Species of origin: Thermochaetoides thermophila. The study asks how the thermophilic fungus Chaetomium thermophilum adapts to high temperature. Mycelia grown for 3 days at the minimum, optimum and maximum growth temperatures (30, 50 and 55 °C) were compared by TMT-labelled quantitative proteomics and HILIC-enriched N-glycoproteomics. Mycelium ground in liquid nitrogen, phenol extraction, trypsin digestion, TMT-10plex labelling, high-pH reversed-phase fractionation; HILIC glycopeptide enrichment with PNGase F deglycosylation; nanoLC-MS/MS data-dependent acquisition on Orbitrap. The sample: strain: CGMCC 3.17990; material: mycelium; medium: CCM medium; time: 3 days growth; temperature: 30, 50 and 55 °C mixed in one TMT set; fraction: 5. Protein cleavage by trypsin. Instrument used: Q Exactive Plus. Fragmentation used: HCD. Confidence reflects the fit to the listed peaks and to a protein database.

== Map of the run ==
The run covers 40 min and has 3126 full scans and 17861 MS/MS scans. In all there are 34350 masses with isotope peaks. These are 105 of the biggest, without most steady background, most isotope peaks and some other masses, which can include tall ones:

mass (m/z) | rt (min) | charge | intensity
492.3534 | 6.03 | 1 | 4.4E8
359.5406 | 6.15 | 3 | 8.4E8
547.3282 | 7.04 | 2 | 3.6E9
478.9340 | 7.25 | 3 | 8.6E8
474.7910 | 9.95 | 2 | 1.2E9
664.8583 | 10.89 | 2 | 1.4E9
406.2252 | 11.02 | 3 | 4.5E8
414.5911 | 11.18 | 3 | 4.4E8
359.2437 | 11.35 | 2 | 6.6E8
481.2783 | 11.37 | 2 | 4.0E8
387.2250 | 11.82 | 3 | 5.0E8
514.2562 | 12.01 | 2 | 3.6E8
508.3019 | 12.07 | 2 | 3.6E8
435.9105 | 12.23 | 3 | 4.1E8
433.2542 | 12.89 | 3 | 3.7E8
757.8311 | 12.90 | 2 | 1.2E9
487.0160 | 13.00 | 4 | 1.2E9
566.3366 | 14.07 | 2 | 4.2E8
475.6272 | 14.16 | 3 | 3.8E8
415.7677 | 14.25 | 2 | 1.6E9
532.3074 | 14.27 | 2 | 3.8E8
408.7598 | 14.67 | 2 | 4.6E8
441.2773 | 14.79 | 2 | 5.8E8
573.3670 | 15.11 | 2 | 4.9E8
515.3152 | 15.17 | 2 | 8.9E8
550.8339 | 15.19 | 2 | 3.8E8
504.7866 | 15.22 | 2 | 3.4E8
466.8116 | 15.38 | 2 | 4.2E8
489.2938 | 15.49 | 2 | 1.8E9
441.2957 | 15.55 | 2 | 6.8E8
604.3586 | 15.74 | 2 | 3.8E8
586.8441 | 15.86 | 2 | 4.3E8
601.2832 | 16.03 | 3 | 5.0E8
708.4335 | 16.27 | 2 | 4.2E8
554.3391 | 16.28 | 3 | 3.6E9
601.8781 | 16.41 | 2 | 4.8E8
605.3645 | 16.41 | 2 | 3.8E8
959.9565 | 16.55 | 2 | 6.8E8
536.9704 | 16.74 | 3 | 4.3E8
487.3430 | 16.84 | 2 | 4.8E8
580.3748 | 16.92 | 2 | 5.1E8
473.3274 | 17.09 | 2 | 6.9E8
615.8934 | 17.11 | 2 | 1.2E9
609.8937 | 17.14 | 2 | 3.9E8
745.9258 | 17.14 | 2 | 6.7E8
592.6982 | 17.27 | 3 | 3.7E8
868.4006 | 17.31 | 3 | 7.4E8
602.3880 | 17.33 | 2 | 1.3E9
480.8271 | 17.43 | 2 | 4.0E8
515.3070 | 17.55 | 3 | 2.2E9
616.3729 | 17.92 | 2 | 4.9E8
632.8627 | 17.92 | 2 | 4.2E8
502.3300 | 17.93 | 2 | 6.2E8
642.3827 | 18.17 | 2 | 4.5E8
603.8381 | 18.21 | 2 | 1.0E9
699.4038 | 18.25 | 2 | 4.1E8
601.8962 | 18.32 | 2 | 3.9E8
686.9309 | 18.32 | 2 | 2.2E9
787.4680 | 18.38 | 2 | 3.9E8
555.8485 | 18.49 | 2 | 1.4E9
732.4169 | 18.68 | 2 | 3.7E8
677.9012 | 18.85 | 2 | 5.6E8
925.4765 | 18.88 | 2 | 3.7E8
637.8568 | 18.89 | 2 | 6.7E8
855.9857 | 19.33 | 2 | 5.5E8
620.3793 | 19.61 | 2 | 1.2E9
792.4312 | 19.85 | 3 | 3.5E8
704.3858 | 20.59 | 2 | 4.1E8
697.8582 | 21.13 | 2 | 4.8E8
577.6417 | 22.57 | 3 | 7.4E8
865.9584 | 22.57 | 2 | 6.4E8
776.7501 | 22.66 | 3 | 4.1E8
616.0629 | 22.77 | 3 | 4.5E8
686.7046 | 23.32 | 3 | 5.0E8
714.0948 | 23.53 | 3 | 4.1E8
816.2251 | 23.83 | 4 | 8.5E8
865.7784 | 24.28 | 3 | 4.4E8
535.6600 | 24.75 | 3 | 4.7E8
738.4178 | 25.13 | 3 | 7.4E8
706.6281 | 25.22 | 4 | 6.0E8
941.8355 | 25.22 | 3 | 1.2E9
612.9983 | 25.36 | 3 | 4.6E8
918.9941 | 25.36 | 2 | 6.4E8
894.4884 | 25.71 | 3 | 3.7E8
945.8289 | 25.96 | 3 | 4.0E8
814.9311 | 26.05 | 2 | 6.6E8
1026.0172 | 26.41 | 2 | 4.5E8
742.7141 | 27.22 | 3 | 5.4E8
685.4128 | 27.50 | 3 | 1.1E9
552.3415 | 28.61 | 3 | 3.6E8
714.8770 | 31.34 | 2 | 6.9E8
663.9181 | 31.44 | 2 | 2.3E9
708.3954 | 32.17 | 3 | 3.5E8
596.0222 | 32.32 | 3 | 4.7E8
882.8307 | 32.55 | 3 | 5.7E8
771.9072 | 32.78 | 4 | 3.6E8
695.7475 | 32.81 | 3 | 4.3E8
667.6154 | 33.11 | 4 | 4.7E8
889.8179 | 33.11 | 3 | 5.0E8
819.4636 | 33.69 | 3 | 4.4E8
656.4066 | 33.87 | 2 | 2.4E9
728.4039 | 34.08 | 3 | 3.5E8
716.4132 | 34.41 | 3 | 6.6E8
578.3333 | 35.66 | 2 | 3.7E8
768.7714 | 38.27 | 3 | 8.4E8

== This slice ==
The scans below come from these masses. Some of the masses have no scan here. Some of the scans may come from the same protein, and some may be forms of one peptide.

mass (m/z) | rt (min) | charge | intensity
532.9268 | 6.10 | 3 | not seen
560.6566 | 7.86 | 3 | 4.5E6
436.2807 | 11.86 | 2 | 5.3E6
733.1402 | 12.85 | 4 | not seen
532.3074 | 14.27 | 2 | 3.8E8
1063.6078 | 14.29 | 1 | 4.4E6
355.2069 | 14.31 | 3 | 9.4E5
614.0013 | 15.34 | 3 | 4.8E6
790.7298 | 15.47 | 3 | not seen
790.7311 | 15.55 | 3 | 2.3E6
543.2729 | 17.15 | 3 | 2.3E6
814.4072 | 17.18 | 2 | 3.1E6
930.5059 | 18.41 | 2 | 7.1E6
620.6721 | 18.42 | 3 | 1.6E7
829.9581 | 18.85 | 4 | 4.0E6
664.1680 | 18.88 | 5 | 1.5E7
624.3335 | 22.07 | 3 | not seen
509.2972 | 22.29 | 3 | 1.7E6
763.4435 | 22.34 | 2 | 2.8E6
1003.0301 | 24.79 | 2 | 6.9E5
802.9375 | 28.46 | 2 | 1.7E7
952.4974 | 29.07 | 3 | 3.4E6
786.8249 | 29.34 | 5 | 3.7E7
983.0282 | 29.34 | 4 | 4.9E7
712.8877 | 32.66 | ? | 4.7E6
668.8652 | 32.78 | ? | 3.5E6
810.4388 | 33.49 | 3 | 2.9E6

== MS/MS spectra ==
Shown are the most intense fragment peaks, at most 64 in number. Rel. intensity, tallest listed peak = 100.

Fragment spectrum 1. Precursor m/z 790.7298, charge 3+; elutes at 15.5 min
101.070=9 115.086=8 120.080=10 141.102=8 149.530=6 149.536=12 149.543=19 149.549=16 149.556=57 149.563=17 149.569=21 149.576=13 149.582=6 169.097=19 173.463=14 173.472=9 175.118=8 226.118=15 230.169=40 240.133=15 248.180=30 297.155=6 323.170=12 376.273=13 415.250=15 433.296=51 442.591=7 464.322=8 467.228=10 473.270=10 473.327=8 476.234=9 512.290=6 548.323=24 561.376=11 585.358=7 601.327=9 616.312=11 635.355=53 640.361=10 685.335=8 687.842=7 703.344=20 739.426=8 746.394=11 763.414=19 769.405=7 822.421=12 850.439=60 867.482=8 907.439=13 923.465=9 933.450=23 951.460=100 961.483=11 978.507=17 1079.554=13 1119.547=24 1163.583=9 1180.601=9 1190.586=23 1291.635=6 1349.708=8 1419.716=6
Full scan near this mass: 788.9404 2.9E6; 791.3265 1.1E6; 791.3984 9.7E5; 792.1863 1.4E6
Peak annotations:
* 376.27 = y(1)
* 433.30 = y(2)
* 548.32 = y(3)
* 635.36 = y(4)
* 763.41 = y(5)
* 850.44 = y(6)
* 978.51 = y(7)
* 1079.55 = y(8)
* 1180.60 = y(9)
* 1419.72 = y(12)
* 616.31 = b(4)
* 703.34 = b(5)
* 951.46 = b(7)
* 1119.55 = b(9)
* 1190.59 = b(10)
* 1291.64 = b(11)
* 746.39 = y(5)-NH3
* 961.48 = y(7)-NH3
* 1163.58 = y(9)-NH3
* 685.34 = b(5)-H2O
* 933.45 = b(7)-H2O
* 923.47 = a(7)
* 141.10 = int PA-CO
* 169.10 = int PA
* 240.13 = int PAA
* 101.07 = Q immonium
* 120.08 = F immonium
* 230.17 = cleaved tag
Best hit: [TMT6plex]-AGEESFTPAATTQSQSDGK[TMT6plex]
Conf.: near certain, 99%
Source protein: Cytoplasmic tRNA 2-thiolation protein 2 (NCS2, G0SFJ9, Chaetomium thermophilum)

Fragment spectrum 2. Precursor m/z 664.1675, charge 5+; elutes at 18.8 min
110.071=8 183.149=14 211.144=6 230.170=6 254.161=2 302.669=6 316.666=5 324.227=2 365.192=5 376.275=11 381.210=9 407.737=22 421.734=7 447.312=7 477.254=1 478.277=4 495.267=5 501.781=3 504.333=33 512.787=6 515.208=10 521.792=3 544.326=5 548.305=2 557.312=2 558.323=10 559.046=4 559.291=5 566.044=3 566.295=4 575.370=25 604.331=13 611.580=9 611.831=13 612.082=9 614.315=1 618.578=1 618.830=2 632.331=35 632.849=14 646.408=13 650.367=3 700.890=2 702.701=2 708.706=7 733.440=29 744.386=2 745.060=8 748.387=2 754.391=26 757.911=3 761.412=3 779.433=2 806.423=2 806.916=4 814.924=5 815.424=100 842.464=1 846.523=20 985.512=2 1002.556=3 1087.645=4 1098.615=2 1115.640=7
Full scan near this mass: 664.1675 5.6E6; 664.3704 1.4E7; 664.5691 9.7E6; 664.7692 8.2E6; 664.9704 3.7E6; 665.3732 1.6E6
Peak annotations:
* 376.28 = y(1)
* 447.31 = y(2)
* 504.33 = y(3)
* 575.37 = y(4)
* 646.41 = y(5)
* 733.44 = y(6)
* 846.52 = y(7)
* 761.41 = b(4)
* 381.21 = b(4) 2+
* 1002.56 = b(7)
* 501.78 = b(7) 2+
* 1115.64 = b(8)
* 558.32 = b(8) 2+
* 650.37 = b(10) 2+
* 700.89 = b(11) 2+
* 757.91 = b(12) 2+
* 815.42 = b(13) 2+
* 708.71 = b(18) 3+
* 754.39 = b(19) 3+
* 744.39 = b(4)-NH3
* 1098.62 = b(8)-NH3
* 806.42 = b(13)-H2O 2+
* 806.92 = b(13)-NH3 2+
* 1087.65 = a(8)
* 183.15 = int LP-CO
* 211.14 = int LP
* 254.16 = int RP
* 324.23 = int PIL
* 495.27 = int PRPGS
* 515.21 = int PSTND
* 110.07 = H immonium
* 230.17 = cleaved tag
Best hit: [TMT6plex]-YRPDLAGLPSTNDPRPGSHPILSAAGAK[TMT6plex]
Conf.: near certain, 99%
Source protein: Fumarate reductase (CTHT_0047930, G0SAV6, Chaetomium thermophilum)

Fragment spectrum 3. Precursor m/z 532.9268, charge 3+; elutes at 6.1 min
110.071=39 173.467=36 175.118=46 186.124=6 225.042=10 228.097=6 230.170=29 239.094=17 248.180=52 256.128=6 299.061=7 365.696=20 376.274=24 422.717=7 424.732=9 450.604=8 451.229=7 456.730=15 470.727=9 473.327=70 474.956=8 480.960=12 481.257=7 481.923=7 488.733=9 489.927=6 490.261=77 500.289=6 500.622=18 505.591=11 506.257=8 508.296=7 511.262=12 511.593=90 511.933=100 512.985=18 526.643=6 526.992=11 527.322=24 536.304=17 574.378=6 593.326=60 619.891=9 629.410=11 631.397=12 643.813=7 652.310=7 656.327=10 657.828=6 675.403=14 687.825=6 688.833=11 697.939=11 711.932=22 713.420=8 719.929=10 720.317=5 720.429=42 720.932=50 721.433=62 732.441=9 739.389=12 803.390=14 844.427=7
Peak annotations:
* 376.27 = y(1)
* 536.30 = y(2)
* 593.33 = y(3)
* 365.70 = y(4) 2+
* 844.43 = y(6)
* 422.72 = y(6) 2+
* 803.39 = b(7)-CH4SO
* 511.59 = precursor-CH4SO 3+
* 110.07 = H immonium
* 230.17 = cleaved tag
* 511.93 = precursor-CH4SO 3+ M+1
Best hit: [TMT6plex]-AAM[Oxidation]SM[Oxidation]GGHGC[Carbamidomethyl]K[TMT6plex]
Conf.: very likely, 90%
Source protein: Copper transport protein (CTHT_0071990, G0SFS9, Chaetomium thermophilum)

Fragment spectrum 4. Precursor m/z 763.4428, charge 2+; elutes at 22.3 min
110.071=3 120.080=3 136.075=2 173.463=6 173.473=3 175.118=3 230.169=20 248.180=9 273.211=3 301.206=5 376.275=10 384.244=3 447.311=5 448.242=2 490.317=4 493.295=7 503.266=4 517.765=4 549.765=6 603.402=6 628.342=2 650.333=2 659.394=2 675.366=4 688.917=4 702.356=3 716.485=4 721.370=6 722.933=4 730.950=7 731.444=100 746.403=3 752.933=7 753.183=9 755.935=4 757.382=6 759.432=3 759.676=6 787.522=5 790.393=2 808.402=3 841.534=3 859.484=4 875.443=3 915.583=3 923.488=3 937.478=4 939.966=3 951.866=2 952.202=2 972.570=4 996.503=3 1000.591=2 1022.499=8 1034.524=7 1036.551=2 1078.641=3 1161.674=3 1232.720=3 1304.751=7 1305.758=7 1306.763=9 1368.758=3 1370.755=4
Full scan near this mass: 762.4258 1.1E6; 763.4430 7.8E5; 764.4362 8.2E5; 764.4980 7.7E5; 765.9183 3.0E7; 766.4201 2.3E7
Peak annotations:
* 376.28 = y(1)
* 490.32 = y(2)
* 603.40 = y(3)
* 716.49 = y(4)
* 787.52 = y(5)
* 915.58 = y(6)
* 1078.64 = y(7)
* 301.21 = b(1)
* 448.24 = b(2)
* 923.49 = b(6)
* 1161.67 = y(8)-CH4SO
* 384.24 = b(2)-CH4SO
* 675.37 = b(4)-CH4SO
* 746.40 = b(5)-CH4SO
* 859.48 = b(6)-CH4SO
* 972.57 = b(7)-CH4SO
* 273.21 = a(1)
* 731.44 = precursor-CH4SO 2+
* 136.08 = Y immonium
* 230.17 = cleaved tag
Best hit: [TMT6plex]-AM[Oxidation]YQALLNK[TMT6plex]
Conf.: very likely, 90%
Source protein: Gamma-butyrobetaine hydroxylase-like protein (CTHT_0019990, G0S378, Chaetomium thermophilum)

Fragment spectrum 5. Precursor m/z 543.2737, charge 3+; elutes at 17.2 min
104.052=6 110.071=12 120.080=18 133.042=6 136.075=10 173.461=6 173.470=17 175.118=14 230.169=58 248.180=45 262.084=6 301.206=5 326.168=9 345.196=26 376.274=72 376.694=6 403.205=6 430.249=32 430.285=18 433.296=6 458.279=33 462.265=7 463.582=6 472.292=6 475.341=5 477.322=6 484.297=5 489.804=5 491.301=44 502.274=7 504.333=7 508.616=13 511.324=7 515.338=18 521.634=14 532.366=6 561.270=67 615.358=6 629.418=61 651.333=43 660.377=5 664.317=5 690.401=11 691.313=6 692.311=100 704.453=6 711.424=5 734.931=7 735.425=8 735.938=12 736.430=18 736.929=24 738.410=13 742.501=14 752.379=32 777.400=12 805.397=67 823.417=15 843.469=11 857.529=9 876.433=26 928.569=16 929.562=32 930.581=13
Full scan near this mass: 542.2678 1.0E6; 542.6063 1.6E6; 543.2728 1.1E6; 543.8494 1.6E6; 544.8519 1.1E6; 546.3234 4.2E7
Peak annotations:
* 376.27 = y(1)
* 491.30 = y(2)
* 651.33 = y(3)
* 326.17 = y(3) 2+
* 752.38 = y(4)
* 376.69 = y(4) 2+
* 823.42 = y(5)
* 561.27 = b(3)
* 692.31 = b(4)
* 805.40 = b(5)
* 876.43 = b(6)
* 403.21 = y(5)-H2O 2+
* 664.32 = a(4)
* 777.40 = a(5)
* 262.08 = int TC[Carbamidomethyl]
* 104.05 = M immonium
* 133.04 = C(cam) immonium
* 230.17 = cleaved tag
Best hit: [TMT6plex]-SEDMLATC[Carbamidomethyl]DK[TMT6plex]
Conf.: near certain, 99%
Source protein: Uncharacterized protein (CTHT_0016770, G0S2C7, Chaetomium thermophilum)

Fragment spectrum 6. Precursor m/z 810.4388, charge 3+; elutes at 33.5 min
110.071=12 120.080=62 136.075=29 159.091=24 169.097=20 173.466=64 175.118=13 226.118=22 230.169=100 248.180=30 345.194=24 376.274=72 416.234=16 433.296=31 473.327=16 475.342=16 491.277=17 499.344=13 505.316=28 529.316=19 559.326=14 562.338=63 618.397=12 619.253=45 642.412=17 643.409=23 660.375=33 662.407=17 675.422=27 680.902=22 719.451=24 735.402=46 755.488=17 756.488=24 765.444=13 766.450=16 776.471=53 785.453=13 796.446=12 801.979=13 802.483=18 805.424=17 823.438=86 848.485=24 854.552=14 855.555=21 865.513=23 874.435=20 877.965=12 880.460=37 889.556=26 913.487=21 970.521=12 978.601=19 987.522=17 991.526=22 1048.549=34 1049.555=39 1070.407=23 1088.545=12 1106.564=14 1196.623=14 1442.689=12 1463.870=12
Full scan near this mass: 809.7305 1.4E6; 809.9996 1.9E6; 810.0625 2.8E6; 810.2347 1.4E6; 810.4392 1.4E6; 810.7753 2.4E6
Peak annotations:
* 376.27 = y(1)
* 562.34 = y(2)
* 675.42 = y(3)
* 776.47 = y(4)
* 889.56 = y(5)
* 559.33 = b(3)
* 660.38 = b(4)
* 823.44 = b(5)
* 991.53 = b(7)
* 1048.55 = b(8)
* 805.42 = b(5)-H2O
* 226.12 = int PAG
* 619.25 = int PAGFMD
* 120.08 = F immonium
* 136.08 = Y immonium
* 230.17 = cleaved tag
* 1049.56 = b(8) M+1
Best hit: [TMT6plex]-TDITYPAGFMDVITIE[Carbamidomethyl]K[TMT6plex]
Conf.: likely, 75%
Source protein: 40S ribosomal protein S4 (CTHT_0012920, G0S1A6, Chaetomium thermophilum), if the peptide is right

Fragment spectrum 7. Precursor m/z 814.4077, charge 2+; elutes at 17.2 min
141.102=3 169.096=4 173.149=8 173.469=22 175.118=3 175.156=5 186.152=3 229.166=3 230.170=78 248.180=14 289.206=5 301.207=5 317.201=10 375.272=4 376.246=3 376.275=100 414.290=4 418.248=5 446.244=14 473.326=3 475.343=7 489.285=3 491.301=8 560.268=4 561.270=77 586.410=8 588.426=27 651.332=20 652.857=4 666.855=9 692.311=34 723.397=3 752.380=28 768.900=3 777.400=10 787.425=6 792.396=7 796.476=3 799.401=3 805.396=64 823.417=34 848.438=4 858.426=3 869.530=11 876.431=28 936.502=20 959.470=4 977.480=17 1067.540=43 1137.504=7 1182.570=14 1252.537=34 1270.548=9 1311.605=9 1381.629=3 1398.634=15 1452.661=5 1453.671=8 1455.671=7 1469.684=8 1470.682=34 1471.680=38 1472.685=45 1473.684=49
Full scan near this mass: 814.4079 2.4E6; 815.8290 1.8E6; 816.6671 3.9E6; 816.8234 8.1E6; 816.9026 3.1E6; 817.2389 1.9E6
Same neutral mass as scan 5, at another charge and at about the same time. The peaks in common include scan 5's b(4), b(5), b(6), y(1), y(2), y(3), y(4) and y(5).
Peak annotations:
* 376.28 = y(1)
* 491.30 = y(2)
* 651.33 = y(3)
* 752.38 = y(4)
* 823.42 = y(5)
* 936.50 = y(6)
* 1067.54 = y(7)
* 1182.57 = y(8)
* 1311.61 = y(9)
* 317.20 = b(1)
* 446.24 = b(2)
* 561.27 = b(3)
* 692.31 = b(4)
* 805.40 = b(5)
* 876.43 = b(6)
* 977.48 = b(7)
* 1137.50 = b(8)
* 1252.54 = b(9)
* 858.43 = b(6)-H2O
* 959.47 = b(7)-H2O
* 289.21 = a(1)
* 418.25 = a(2)
* 777.40 = a(5)
* 848.44 = a(6)
* 230.17 = cleaved tag
Best hit: [TMT6plex]-SEDMLATC[Carbamidomethyl]DK[TMT6plex]
Conf.: near certain, 99%
Source protein: Uncharacterized protein (CTHT_0016770, G0S2C7, Chaetomium thermophilum)

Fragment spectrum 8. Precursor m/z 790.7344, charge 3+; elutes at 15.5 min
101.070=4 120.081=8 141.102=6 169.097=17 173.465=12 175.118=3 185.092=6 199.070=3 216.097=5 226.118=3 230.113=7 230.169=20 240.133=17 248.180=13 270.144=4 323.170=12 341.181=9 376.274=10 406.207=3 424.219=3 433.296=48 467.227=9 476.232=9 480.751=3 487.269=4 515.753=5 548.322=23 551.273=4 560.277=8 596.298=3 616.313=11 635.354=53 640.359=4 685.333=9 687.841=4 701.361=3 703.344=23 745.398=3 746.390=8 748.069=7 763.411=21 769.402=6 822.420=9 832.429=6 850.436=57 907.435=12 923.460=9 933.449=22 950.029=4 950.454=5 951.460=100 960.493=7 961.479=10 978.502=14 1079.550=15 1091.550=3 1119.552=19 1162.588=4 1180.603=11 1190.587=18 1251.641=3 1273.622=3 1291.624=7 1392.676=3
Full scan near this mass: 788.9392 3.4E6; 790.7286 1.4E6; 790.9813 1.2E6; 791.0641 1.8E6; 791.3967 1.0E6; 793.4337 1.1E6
The same precursor as scan 1 and at about the same time. Shared peaks include that scan's y(2), y(3), y(4), y(5), y(6), y(7), y(8) and y(9).
Peak annotations:
* 376.27 = y(1)
* 433.30 = y(2)
* 548.32 = y(3)
* 635.35 = y(4)
* 763.41 = y(5)
* 850.44 = y(6)
* 978.50 = y(7)
* 1079.55 = y(8)
* 1180.60 = y(9)
* 1251.64 = y(10)
* 487.27 = b(3)
* 616.31 = b(4)
* 703.34 = b(5)
* 951.46 = b(7)
* 1119.55 = b(9)
* 1190.59 = b(10)
* 1291.62 = b(11)
* 1392.68 = b(12)
* 745.40 = y(5)-H2O
* 746.39 = y(5)-NH3
* 832.43 = y(6)-H2O
* 960.49 = y(7)-H2O
* 961.48 = y(7)-NH3
* 480.75 = y(7)-H2O 2+
* 1162.59 = y(9)-H2O
* 701.36 = y(12)-H2O 2+
* 685.33 = b(5)-H2O
* 933.45 = b(7)-H2O
* 1273.62 = b(11)-H2O
* 923.46 = a(7)
* 1091.55 = a(9)
* 141.10 = int PA-CO
* 169.10 = int PA
* 216.10 = int QS
* 230.11 = int TQ
* 240.13 = int PAA
* 270.14 = int TPA
* 341.18 = int TPAA
* 101.07 = Q immonium
* 120.08 = F immonium
* 230.17 = cleaved tag
Best hit: [TMT6plex]-AGEESFTPAATTQSQSDGK[TMT6plex]
Conf.: near certain, 99%
Source protein: Cytoplasmic tRNA 2-thiolation protein 2 (NCS2, G0SFJ9, Chaetomium thermophilum)

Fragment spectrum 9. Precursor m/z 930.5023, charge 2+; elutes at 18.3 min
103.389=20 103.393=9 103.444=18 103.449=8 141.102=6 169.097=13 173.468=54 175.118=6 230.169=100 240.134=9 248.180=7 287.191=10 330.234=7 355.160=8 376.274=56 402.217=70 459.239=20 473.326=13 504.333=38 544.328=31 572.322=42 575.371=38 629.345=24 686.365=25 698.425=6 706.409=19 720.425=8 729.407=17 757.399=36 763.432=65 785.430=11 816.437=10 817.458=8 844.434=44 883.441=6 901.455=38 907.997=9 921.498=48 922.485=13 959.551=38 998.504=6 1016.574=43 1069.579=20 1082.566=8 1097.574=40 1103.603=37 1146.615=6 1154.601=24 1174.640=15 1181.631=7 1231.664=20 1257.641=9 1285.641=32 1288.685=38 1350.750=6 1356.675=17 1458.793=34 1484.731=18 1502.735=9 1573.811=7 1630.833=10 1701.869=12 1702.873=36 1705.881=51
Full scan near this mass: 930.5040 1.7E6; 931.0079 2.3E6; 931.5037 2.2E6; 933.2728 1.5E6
Peak annotations:
* 376.27 = y(1)
* 504.33 = y(2)
* 575.37 = y(3)
* 706.41 = y(4)
* 763.43 = y(5)
* 959.55 = y(7)
* 1016.57 = y(8)
* 1103.60 = y(9)
* 1174.64 = y(10)
* 1231.66 = y(11)
* 1288.69 = y(12)
* 1458.79 = y(14)
* 1573.81 = y(15)
* 287.19 = b(1)
* 402.22 = b(2)
* 459.24 = b(3)
* 572.32 = b(4)
* 629.35 = b(5)
* 686.37 = b(6)
* 757.40 = b(7)
* 844.43 = b(8)
* 901.46 = b(9)
* 998.50 = b(10)
* 1097.57 = b(11)
* 1154.60 = b(12)
* 1285.64 = b(13)
* 1356.68 = b(14)
* 1484.73 = b(15)
* 883.44 = b(9)-H2O
* 544.33 = a(4)
* 729.41 = a(7)
* 816.44 = a(8)
* 1069.58 = a(11)
* 1257.64 = a(13)
* 921.50 = precursor-H2O 2+
* 230.17 = cleaved tag
Best hit: [TMT6plex]-GDGLGGASGPVGMAQK[TMT6plex]
Conf.: near certain, 99%
Source protein: G-patch domain-containing protein (CTHT_0041140, G0SA63, Chaetomium thermophilum)

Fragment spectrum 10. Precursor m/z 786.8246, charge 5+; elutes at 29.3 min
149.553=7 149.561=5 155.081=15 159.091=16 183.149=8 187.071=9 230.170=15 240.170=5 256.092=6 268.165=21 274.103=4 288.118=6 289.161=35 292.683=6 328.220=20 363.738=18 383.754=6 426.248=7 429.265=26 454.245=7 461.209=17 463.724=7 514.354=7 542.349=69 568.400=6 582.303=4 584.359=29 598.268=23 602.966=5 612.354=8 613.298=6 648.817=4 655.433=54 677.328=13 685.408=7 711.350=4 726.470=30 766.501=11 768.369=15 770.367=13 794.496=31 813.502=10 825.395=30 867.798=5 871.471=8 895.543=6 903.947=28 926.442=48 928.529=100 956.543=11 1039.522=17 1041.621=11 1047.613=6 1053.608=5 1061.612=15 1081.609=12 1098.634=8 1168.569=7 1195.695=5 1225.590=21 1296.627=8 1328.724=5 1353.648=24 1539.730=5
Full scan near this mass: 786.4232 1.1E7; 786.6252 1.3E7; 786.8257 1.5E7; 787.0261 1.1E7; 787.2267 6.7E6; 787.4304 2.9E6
Peak annotations:
* 289.16 = y(2)
* 461.21 = y(4)
* 598.27 = y(5)
* 711.35 = y(6)
* 768.37 = y(7)
* 825.40 = y(8)
* 926.44 = y(9)
* 463.72 = y(9) 2+
* 1039.52 = y(10)
* 1168.57 = y(11)
* 1225.59 = y(12)
* 613.30 = y(12) 2+
* 1296.63 = y(13)
* 648.82 = y(13) 2+
* 1353.65 = y(14)
* 677.33 = y(14) 2+
* 1539.73 = y(15)
* 770.37 = y(15) 2+
* 903.95 = y(18) 2+
* 602.97 = y(18) 3+
* 429.27 = b(2)
* 542.35 = b(3)
* 655.43 = b(4)
* 726.47 = b(5)
* 813.50 = b(6)
* 928.53 = b(7)
* 1041.62 = b(8)
* 1098.63 = b(9)
* 1328.72 = b(11)
* 956.54 = b(14) 2+
* 1061.61 = b(16) 2+
* 1081.61 = b(9)-NH3
* 514.35 = a(3)
* 155.08 = int PG
* 187.07 = int GE
* 256.09 = int ASD-H2O
* 268.17 = int IPG
* 274.10 = int ASD
* 288.12 = int GET
* 454.25 = int PGLW
* 568.40 = int K[TMT6plex]PI
* 582.30 = int PGLWGA
* 584.36 = int PEK[TMT6plex]
* 685.41 = int TPEK[TMT6plex]
* 794.50 = int PEK[TMT6plex]PI
* 159.09 = W immonium
* 230.17 = cleaved tag
Best hit: [TMT6plex]-AQILASDIGETPEK[TMT6plex]PIPGLWGAGEITGGIHGDNR isolated at M+2
Conf.: near certain, 99%
Source protein: Fumarate reductase (CTHT_0047930, G0SAV6, Chaetomium thermophilum)

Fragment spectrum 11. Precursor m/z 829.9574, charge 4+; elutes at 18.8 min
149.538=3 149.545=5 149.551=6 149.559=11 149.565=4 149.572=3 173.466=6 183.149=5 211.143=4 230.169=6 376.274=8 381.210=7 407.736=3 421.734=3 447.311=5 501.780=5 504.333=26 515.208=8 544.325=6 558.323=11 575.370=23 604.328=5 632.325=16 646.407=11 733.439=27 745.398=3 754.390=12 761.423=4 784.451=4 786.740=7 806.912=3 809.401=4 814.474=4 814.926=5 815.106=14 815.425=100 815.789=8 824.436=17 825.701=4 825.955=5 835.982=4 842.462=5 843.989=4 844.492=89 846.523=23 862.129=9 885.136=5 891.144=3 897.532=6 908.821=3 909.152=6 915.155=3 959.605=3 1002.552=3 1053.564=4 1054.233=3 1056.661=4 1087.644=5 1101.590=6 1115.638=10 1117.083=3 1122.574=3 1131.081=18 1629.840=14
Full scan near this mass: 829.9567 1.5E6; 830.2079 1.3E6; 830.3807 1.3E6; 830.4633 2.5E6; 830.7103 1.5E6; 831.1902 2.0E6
The same neutral mass as scan 2, at another charge and at about the same time. The peaks in common include that scan's b(19) 3+, y(1), y(2), y(3), y(4), y(5), y(6) and y(7).
Peak annotations:
* 376.27 = y(1)
* 447.31 = y(2)
* 504.33 = y(3)
* 575.37 = y(4)
* 646.41 = y(5)
* 733.44 = y(6)
* 846.52 = y(7)
* 959.61 = y(8)
* 1056.66 = y(9)
* 844.49 = y(15) 2+
* 1101.59 = y(20) 2+
* 815.11 = y(23) 3+
* 381.21 = b(4) 2+
* 1002.55 = b(7)
* 501.78 = b(7) 2+
* 1115.64 = b(8)
* 558.32 = b(8) 2+
* 1629.84 = b(13)
* 815.43 = b(13) 2+
* 1131.08 = b(19) 2+
* 754.39 = b(19) 3+
* 786.74 = b(20) 3+
* 824.44 = b(21) 3+
* 862.13 = b(22) 3+
* 891.14 = b(23) 3+
* 835.98 = y(15)-NH3 2+
* 806.91 = b(13)-NH3 2+
* 1122.57 = b(19)-NH3 2+
* 1087.64 = a(8)
* 825.70 = precursor-NH3 4+
* 183.15 = int LP-CO
* 211.14 = int LP
* 515.21 = int PSTND
* 632.33 = int PRPGSH
* 230.17 = cleaved tag
* 825.96 = precursor-NH3 4+ M+1
Best hit: [TMT6plex]-YRPDLAGLPSTNDPRPGSHPILSAAGAK[TMT6plex]
Conf.: near certain, 99%
Source protein: Fumarate reductase (CTHT_0047930, G0SAV6, Chaetomium thermophilum)

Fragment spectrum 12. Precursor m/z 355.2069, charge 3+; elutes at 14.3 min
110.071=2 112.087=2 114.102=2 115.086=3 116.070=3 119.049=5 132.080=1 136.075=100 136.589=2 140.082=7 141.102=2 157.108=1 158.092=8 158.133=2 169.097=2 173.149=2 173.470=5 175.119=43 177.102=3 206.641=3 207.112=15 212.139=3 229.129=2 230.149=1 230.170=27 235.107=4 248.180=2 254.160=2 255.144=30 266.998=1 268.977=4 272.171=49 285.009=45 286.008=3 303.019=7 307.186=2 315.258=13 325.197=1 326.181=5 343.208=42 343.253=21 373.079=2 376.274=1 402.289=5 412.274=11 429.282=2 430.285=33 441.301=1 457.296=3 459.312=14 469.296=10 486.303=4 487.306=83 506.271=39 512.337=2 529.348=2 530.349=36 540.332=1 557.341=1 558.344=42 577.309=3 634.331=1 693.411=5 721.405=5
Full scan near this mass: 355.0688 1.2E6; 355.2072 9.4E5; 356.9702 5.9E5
Peak annotations:
* 175.12 = y(1)
* 272.17 = y(2)
* 136.59 = y(2) 2+
* 343.21 = y(3)
* 506.27 = y(4)
* 577.31 = y(5)
* 634.33 = y(6)
* 343.25 = b(1)
* 430.29 = b(2)
* 487.31 = b(3)
* 558.34 = b(4)
* 721.41 = b(5)
* 157.11 = y(1)-H2O
* 158.09 = y(1)-NH3
* 254.16 = y(2)-H2O
* 255.14 = y(2)-NH3
* 325.20 = y(3)-H2O
* 326.18 = y(3)-NH3
* 412.27 = b(2)-H2O
* 469.30 = b(3)-H2O
* 540.33 = b(4)-H2O
* 315.26 = a(1)
* 402.29 = a(2)
* 459.31 = a(3)
* 530.35 = a(4)
* 693.41 = a(5)
* 141.10 = int AP-CO
* 169.10 = int AP
* 207.11 = int AY-CO
* 235.11 = int AY
* 112.09 = R-NH3 immonium
* 136.08 = Y immonium
* 230.17 = cleaved tag
Best hit: [TMT6plex]-LSGAYAPR
Conf.: near certain, 99%
Source protein: 40S ribosomal protein S4 (CTHT_0012920, G0S1A6, Chaetomium thermophilum)

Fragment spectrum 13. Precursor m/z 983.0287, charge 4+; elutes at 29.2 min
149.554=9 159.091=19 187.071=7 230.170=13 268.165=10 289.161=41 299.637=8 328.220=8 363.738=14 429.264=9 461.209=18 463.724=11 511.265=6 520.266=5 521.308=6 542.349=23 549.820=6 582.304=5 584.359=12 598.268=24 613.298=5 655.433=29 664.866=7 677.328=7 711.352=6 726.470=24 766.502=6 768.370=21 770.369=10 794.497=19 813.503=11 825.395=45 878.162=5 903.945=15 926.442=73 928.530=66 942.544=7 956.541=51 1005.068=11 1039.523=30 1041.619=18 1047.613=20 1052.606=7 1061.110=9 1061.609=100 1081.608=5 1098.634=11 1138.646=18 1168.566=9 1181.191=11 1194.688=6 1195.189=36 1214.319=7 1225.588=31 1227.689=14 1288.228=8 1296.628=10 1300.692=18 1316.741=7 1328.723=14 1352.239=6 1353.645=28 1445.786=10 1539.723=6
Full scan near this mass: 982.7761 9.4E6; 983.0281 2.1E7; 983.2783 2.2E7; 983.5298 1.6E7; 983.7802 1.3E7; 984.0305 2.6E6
Peak annotations:
* 289.16 = y(2)
* 461.21 = y(4)
* 598.27 = y(5)
* 299.64 = y(5) 2+
* 711.35 = y(6)
* 768.37 = y(7)
* 825.40 = y(8)
* 926.44 = y(9)
* 463.72 = y(9) 2+
* 1039.52 = y(10)
* 520.27 = y(10) 2+
* 1168.57 = y(11)
* 1225.59 = y(12)
* 613.30 = y(12) 2+
* 1296.63 = y(13)
* 1353.65 = y(14)
* 677.33 = y(14) 2+
* 1539.72 = y(15)
* 770.37 = y(15) 2+
* 903.95 = y(18) 2+
* 1300.69 = y(23) 2+
* 429.26 = b(2)
* 542.35 = b(3)
* 655.43 = b(4)
* 726.47 = b(5)
* 813.50 = b(6)
* 928.53 = b(7)
* 1041.62 = b(8)
* 1098.63 = b(9)
* 1328.72 = b(11)
* 956.54 = b(14) 2+
* 1005.07 = b(15) 2+
* 1061.61 = b(16) 2+
* 1138.65 = b(18) 2+
* 1195.19 = b(19) 2+
* 1288.23 = b(20) 2+
* 1316.74 = b(21) 2+
* 511.27 = y(10)-H2O 2+
* 1081.61 = b(9)-NH3
* 1052.61 = b(16)-H2O 2+
* 187.07 = int GE
* 268.17 = int IPG
* 582.30 = int PGLWGA
* 584.36 = int PEK[TMT6plex]
* 794.50 = int PEK[TMT6plex]PI
* 159.09 = W immonium
* 230.17 = cleaved tag
Best hit: [TMT6plex]-AQILASDIGETPEK[TMT6plex]PIPGLWGAGEITGGIHGDNR isolated at M+1
Conf.: near certain, 99%
Source protein: Fumarate reductase (CTHT_0047930, G0SAV6, Chaetomium thermophilum)

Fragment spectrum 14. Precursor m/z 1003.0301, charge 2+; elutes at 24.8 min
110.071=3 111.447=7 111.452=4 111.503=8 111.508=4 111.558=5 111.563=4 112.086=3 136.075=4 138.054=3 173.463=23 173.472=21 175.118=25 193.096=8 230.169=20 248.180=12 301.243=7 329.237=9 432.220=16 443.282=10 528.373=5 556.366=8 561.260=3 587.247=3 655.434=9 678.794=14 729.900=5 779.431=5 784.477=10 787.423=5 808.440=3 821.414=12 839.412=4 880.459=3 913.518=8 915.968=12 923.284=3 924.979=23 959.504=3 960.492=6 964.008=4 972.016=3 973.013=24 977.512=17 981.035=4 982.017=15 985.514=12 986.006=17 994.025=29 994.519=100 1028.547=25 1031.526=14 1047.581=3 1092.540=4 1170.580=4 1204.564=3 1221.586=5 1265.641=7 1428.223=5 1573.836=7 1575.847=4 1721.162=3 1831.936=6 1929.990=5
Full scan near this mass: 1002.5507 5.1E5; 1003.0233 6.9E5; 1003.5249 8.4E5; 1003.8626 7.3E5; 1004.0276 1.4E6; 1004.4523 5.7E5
Peak annotations:
* 175.12 = y(1)
* 432.22 = y(4)
* 561.26 = y(5)
* 821.41 = y(7)
* 977.51 = y(8)
* 1092.54 = y(9)
* 1221.59 = y(10)
* 329.24 = b(1)
* 443.28 = b(2)
* 556.37 = b(3)
* 655.43 = b(4)
* 784.48 = b(5)
* 913.52 = b(6)
* 1028.55 = b(7)
* 1573.84 = b(11)
* 787.42 = b(11) 2+
* 915.97 = b(14) 2+
* 959.50 = y(8)-H2O
* 960.49 = y(8)-NH3
* 1204.56 = y(10)-NH3
* 301.24 = a(1)
* 528.37 = a(3)
* 994.03 = precursor-H2O 2+
* 994.52 = precursor-NH3 2+
* 112.09 = R-NH3 immonium
* 230.17 = cleaved tag
Best hit: [TMT6plex]-VNLVEEDRLFEGAER
Conf.: near certain, 99%
Source protein: Gamma-butyrobetaine hydroxylase-like protein (CTHT_0019990, G0S378, Chaetomium thermophilum)

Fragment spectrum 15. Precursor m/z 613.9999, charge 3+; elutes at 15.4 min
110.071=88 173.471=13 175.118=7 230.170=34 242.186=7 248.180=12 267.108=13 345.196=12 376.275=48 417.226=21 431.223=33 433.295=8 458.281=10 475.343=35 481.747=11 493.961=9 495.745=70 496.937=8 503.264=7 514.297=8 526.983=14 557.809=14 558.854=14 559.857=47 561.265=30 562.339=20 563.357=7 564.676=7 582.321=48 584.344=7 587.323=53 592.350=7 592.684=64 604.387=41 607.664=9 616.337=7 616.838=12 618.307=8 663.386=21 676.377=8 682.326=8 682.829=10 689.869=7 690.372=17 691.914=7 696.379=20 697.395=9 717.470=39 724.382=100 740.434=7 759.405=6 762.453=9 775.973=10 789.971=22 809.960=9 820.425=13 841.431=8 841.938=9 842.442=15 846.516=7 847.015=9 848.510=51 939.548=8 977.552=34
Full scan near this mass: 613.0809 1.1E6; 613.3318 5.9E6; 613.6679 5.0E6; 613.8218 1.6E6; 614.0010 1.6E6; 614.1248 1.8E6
Peak annotations:
* 376.28 = y(1)
* 475.34 = y(2)
* 604.39 = y(3)
* 717.47 = y(4)
* 848.51 = y(5)
* 977.55 = y(6)
* 557.81 = y(7) 2+
* 345.20 = b(1)
* 458.28 = b(2)
* 587.32 = b(3)
* 724.38 = b(4)
* 431.22 = b(5) 2+
* 495.75 = b(6) 2+
* 561.27 = b(7) 2+
* 682.33 = b(9) 2+
* 607.66 = precursor-NH3 3+
* 267.11 = int EH
* 110.07 = H immonium
* 230.17 = cleaved tag
* 682.83 = b(9) 2+ M+1
Best hit: [TMT6plex]-DIEHHEMLEVK[TMT6plex] isolated at M+2
Conf.: near certain, 99%
Source protein: G-patch domain-containing protein (CTHT_0041140, G0SA63, Chaetomium thermophilum)

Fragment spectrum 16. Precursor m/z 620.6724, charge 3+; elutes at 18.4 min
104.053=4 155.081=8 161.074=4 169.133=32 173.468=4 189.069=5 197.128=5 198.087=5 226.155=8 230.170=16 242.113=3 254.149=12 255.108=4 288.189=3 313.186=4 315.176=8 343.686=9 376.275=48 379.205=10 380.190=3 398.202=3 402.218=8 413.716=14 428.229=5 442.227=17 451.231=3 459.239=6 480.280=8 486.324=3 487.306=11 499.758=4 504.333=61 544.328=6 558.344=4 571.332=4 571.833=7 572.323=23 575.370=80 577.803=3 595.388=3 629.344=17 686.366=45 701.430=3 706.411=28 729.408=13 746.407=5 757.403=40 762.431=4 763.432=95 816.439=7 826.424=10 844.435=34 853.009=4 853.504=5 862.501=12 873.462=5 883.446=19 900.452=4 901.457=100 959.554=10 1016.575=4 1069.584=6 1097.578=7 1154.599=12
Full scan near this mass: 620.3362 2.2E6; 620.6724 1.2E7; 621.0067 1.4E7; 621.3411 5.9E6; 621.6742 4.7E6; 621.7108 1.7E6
Same neutral mass as scan 9, in a different charge state and at about the same time. Recurring here: scan 9's b(12), y(1), y(2), y(3), y(4), y(5), y(7) and y(8).
Peak annotations:
* 376.28 = y(1)
* 504.33 = y(2)
* 575.37 = y(3)
* 288.19 = y(3) 2+
* 706.41 = y(4)
* 763.43 = y(5)
* 862.50 = y(6)
* 959.55 = y(7)
* 480.28 = y(7) 2+
* 1016.58 = y(8)
* 402.22 = b(2)
* 459.24 = b(3)
* 572.32 = b(4)
* 629.34 = b(5)
* 686.37 = b(6)
* 757.40 = b(7)
* 844.44 = b(8)
* 901.46 = b(9)
* 1097.58 = b(11)
* 1154.60 = b(12)
* 486.32 = y(2)-H2O
* 487.31 = y(2)-NH3
* 558.34 = y(3)-NH3
* 746.41 = y(5)-NH3
* 826.42 = b(8)-H2O
* 883.45 = b(9)-H2O
* 544.33 = a(4)
* 729.41 = a(7)
* 816.44 = a(8)
* 873.46 = a(9)
* 1069.58 = a(11)
* 155.08 = int GP
* 161.07 = int GM-CO
* 169.13 = int PV-CO
* 189.07 = int GM
* 197.13 = int PV
* 242.11 = int SGP
* 254.15 = int GPV
* 104.05 = M immonium
* 230.17 = cleaved tag
Best hit: [TMT6plex]-GDGLGGASGPVGMAQK[TMT6plex]
Conf.: near certain, 99%
Source protein: G-patch domain-containing protein (CTHT_0041140, G0SA63, Chaetomium thermophilum)

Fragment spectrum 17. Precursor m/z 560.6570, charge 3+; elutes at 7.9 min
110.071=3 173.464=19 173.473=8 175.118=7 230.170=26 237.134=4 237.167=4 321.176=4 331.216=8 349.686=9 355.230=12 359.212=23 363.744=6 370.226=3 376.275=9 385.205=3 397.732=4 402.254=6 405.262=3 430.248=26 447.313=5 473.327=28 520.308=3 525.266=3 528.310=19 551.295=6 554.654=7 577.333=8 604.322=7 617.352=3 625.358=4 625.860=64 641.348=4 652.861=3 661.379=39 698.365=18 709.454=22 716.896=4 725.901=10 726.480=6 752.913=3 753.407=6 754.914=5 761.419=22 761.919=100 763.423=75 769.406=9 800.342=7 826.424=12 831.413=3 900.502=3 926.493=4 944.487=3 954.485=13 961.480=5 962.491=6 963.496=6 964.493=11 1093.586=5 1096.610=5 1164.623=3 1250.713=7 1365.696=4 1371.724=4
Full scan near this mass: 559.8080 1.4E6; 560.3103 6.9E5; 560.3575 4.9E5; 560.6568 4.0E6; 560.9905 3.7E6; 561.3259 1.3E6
Peak annotations:
* 376.28 = y(1)
* 520.31 = y(7) 2+
* 641.35 = b(3)
* 698.37 = b(4)
* 769.41 = b(5)
* 652.86 = b(9) 2+
* 554.65 = precursor-H2O 3+
* 110.07 = H immonium
* 230.17 = cleaved tag
Best hit: [TMT6plex]-LFEGAERLHK[TMT6plex] with a sodium ion in place of a proton (+21.982 Da) (unlocalised)
Conf.: toss-up, 40%
Source protein: Gamma-butyrobetaine hydroxylase-like protein (CTHT_0019990, G0S378, Chaetomium thermophilum), if the peptide is right

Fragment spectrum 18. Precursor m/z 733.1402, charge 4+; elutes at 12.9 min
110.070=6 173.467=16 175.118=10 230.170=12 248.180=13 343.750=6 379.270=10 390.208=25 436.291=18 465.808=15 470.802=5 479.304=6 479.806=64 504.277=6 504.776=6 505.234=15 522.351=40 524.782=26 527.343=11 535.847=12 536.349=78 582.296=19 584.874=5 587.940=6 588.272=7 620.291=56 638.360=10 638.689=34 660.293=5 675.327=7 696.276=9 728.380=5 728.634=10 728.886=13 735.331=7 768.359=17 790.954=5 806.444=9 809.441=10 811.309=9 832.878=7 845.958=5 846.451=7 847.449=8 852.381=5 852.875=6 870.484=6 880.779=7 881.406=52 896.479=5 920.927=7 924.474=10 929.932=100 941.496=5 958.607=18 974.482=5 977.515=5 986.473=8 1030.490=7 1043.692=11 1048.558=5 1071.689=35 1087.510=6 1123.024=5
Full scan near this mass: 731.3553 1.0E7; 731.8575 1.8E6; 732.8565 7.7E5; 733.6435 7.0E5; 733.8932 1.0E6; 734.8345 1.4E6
Peak annotations:
* 175.12 = y(1)
* 390.21 = y(3)
* 505.23 = y(4)
* 977.52 = y(6)
* 1048.56 = y(7)
* 524.78 = y(7) 2+
* 582.30 = y(8) 2+
* 675.33 = y(10) 2+
* 768.36 = y(12) 2+
* 832.88 = y(13) 2+
* 881.41 = y(14) 2+
* 587.94 = y(14) 3+
* 929.93 = y(15) 2+
* 620.29 = y(15) 3+
* 986.47 = y(16) 2+
* 343.75 = b(2) 2+
* 379.27 = b(3) 2+
* 436.29 = b(4) 2+
* 958.61 = b(5)
* 479.81 = b(5) 2+
* 1071.69 = b(6)
* 536.35 = b(6) 2+
* 584.87 = b(7) 2+
* 790.95 = b(11) 2+
* 941.50 = b(14) 2+
* 847.45 = b(18) 3+
* 920.93 = y(15)-H2O 2+
* 470.80 = b(5)-H2O 2+
* 527.34 = b(6)-H2O 2+
* 1043.69 = a(6)
* 728.63 = precursor-H2O 4+
* 728.89 = precursor-NH3 4+
* 230.17 = cleaved tag
* 588.27 = y(14) 3+ M+1
Best hit: [TMT6plex]-K[TMT6plex]VANSLPPEGEADDAK[TMT6plex]DDSQR
Conf.: near certain, 99%
Source protein: G-patch domain-containing protein (CTHT_0041140, G0SA63, Chaetomium thermophilum)

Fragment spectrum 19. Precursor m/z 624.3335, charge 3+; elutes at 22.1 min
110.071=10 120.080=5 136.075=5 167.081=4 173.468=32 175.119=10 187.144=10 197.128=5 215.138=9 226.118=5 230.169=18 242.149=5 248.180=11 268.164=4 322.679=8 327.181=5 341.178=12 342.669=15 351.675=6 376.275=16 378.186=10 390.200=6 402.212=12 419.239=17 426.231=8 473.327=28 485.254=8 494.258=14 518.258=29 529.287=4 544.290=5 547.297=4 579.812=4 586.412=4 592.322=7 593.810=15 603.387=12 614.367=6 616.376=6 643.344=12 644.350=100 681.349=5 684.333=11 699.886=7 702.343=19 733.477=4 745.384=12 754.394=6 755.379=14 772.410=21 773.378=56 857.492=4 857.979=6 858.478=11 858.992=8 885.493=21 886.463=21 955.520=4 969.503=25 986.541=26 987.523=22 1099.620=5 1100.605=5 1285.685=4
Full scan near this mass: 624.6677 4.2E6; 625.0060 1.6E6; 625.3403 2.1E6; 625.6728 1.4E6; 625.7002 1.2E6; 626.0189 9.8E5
Peak annotations: -
Best hit: unidentified

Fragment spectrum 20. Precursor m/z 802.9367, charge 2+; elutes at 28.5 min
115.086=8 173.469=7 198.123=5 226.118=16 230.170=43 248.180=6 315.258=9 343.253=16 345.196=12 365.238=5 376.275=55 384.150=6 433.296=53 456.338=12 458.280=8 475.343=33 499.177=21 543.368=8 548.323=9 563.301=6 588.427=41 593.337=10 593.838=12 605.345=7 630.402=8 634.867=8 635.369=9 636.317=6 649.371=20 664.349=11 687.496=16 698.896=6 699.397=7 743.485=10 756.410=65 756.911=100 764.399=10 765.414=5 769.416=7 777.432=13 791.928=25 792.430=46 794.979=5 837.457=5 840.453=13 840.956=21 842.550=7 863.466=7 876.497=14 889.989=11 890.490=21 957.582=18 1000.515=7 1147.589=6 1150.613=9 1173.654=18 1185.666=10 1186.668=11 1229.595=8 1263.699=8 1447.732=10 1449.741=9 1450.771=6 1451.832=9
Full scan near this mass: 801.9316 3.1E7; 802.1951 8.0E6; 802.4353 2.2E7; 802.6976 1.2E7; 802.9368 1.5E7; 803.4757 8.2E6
Peak annotations: -
Best hit: unassigned

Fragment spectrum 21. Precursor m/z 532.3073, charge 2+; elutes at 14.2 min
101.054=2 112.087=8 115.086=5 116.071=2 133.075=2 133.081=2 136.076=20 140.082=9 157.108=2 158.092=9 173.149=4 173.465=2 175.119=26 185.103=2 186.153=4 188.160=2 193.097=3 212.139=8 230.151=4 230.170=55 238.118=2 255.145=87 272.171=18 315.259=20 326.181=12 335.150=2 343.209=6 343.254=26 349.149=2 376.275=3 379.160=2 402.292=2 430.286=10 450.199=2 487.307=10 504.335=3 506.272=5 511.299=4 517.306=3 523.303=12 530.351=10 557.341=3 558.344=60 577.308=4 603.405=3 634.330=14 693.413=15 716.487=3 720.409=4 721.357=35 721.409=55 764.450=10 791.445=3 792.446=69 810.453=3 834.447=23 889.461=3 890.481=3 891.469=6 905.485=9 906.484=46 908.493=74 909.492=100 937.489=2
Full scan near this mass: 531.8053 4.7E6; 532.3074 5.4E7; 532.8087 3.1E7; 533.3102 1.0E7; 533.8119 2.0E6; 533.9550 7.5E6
The same neutral mass as scan 12, in a different charge state and at about the same time. Recurring here: that scan's b(4), b(5), y(1), y(2), y(3), y(4), y(5) and y(6).
Peak annotations:
* 175.12 = y(1)
* 272.17 = y(2)
* 343.21 = y(3)
* 506.27 = y(4)
* 577.31 = y(5)
* 634.33 = y(6)
* 721.36 = y(7)
* 343.25 = b(1)
* 430.29 = b(2)
* 487.31 = b(3)
* 558.34 = b(4)
* 721.41 = b(5)
* 792.45 = b(6)
* 157.11 = y(1)-H2O
* 158.09 = y(1)-NH3
* 255.15 = y(2)-NH3
* 326.18 = y(3)-NH3
* 315.26 = a(1)
* 402.29 = a(2)
* 530.35 = a(4)
* 693.41 = a(5)
* 764.45 = a(6)
* 523.30 = precursor-H2O 2+
* 379.16 = int SGAY
* 112.09 = R-NH3 immonium
* 136.08 = Y immonium
* 230.17 = cleaved tag
Best hit: [TMT6plex]-LSGAYAPR
Conf.: near certain, 99%
Source protein: 40S ribosomal protein S4 (CTHT_0012920, G0S1A6, Chaetomium thermophilum)

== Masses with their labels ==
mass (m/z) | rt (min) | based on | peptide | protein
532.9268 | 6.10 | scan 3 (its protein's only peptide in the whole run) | [TMT6plex]-AAM[Oxidation]SM[Oxidation]GGHGC[Carbamidomethyl]K[TMT6plex] | Copper transport protein (G0SFS9) (rests on one peptide)
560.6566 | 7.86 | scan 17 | [TMT6plex]-LFEGAERLHK[TMT6plex], carrying a sodium ion in place of a proton (+21.982 Da) at an undetermined site (only a guess) | Gamma-butyrobetaine hydroxylase-like protein (G0S378), if the peptide is right
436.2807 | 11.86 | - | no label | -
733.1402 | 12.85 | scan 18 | [TMT6plex]-K[TMT6plex]VANSLPPEGEADDAK[TMT6plex]DDSQR | G-patch domain-containing protein (G0SA63)
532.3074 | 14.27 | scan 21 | [TMT6plex]-LSGAYAPR | 40S ribosomal protein S4 (G0S1A6)
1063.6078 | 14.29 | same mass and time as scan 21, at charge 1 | [TMT6plex]-LSGAYAPR | 40S ribosomal protein S4 (G0S1A6)
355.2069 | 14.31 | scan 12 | [TMT6plex]-LSGAYAPR | 40S ribosomal protein S4 (G0S1A6)
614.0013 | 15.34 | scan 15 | [TMT6plex]-DIEHHEMLEVK[TMT6plex] isolated at M+2 | G-patch domain-containing protein (G0SA63)
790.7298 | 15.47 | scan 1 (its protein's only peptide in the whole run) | [TMT6plex]-AGEESFTPAATTQSQSDGK[TMT6plex] | NCS2 (rests on one peptide)
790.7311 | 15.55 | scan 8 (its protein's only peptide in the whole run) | [TMT6plex]-AGEESFTPAATTQSQSDGK[TMT6plex] | NCS2 (rests on one peptide)
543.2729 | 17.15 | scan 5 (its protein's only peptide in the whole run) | [TMT6plex]-SEDMLATC[Carbamidomethyl]DK[TMT6plex] | Uncharacterized protein (G0S2C7) (rests on one peptide)
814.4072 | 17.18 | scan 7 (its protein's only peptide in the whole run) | [TMT6plex]-SEDMLATC[Carbamidomethyl]DK[TMT6plex] | Uncharacterized protein (G0S2C7) (rests on one peptide)
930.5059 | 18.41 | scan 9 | [TMT6plex]-GDGLGGASGPVGMAQK[TMT6plex] | G-patch domain-containing protein (G0SA63)
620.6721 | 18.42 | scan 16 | [TMT6plex]-GDGLGGASGPVGMAQK[TMT6plex] | G-patch domain-containing protein (G0SA63)
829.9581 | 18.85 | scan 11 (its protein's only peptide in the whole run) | [TMT6plex]-YRPDLAGLPSTNDPRPGSHPILSAAGAK[TMT6plex] | Fumarate reductase (G0SAV6) (rests on one peptide)
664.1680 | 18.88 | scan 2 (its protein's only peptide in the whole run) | [TMT6plex]-YRPDLAGLPSTNDPRPGSHPILSAAGAK[TMT6plex] | Fumarate reductase (G0SAV6) (rests on one peptide)
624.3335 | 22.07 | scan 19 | no label | -
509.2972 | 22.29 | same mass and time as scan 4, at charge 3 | [TMT6plex]-AM[Oxidation]YQALLNK[TMT6plex] | Gamma-butyrobetaine hydroxylase-like protein (G0S378)
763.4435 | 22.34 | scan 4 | [TMT6plex]-AM[Oxidation]YQALLNK[TMT6plex] | Gamma-butyrobetaine hydroxylase-like protein (G0S378)
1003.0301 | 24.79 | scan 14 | [TMT6plex]-VNLVEEDRLFEGAER | Gamma-butyrobetaine hydroxylase-like protein (G0S378)
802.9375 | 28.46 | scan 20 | no label | -
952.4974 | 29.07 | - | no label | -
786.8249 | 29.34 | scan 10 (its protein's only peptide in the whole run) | [TMT6plex]-AQILASDIGETPEK[TMT6plex]PIPGLWGAGEITGGIHGDNR isolated at M+2 | Fumarate reductase (G0SAV6) (rests on one peptide)
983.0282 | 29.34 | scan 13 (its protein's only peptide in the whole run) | [TMT6plex]-AQILASDIGETPEK[TMT6plex]PIPGLWGAGEITGGIHGDNR isolated at M+1 | Fumarate reductase (G0SAV6) (rests on one peptide)
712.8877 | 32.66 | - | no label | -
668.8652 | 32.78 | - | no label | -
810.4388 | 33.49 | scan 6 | [TMT6plex]-TDITYPAGFMDVITIE[Carbamidomethyl]K[TMT6plex] (uncertain) | 40S ribosomal protein S4 (G0S1A6), if the peptide is right

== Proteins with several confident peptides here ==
- Scans 2, 10, 11 and 13: 2 peptides of Fumarate reductase (CTHT_0047930, G0SAV6, Chaetomium thermophilum). These scans cover residues 275-302 and 480-513 of its 541 residues.
- Scans 4 and 14: 2 peptides of Gamma-butyrobetaine hydroxylase-like protein (CTHT_0019990, G0S378, Chaetomium thermophilum). These scans cover residues 267-275 and 570-584 of its 617 residues. Scan 17 may belong here too.
- Scans 9, 15, 16 and 18: 3 peptides of G-patch domain-containing protein (CTHT_0041140, G0SA63, Chaetomium thermophilum). These scans cover residues 991-1011, 1032-1042 and 1113-1128 of its 1177 residues.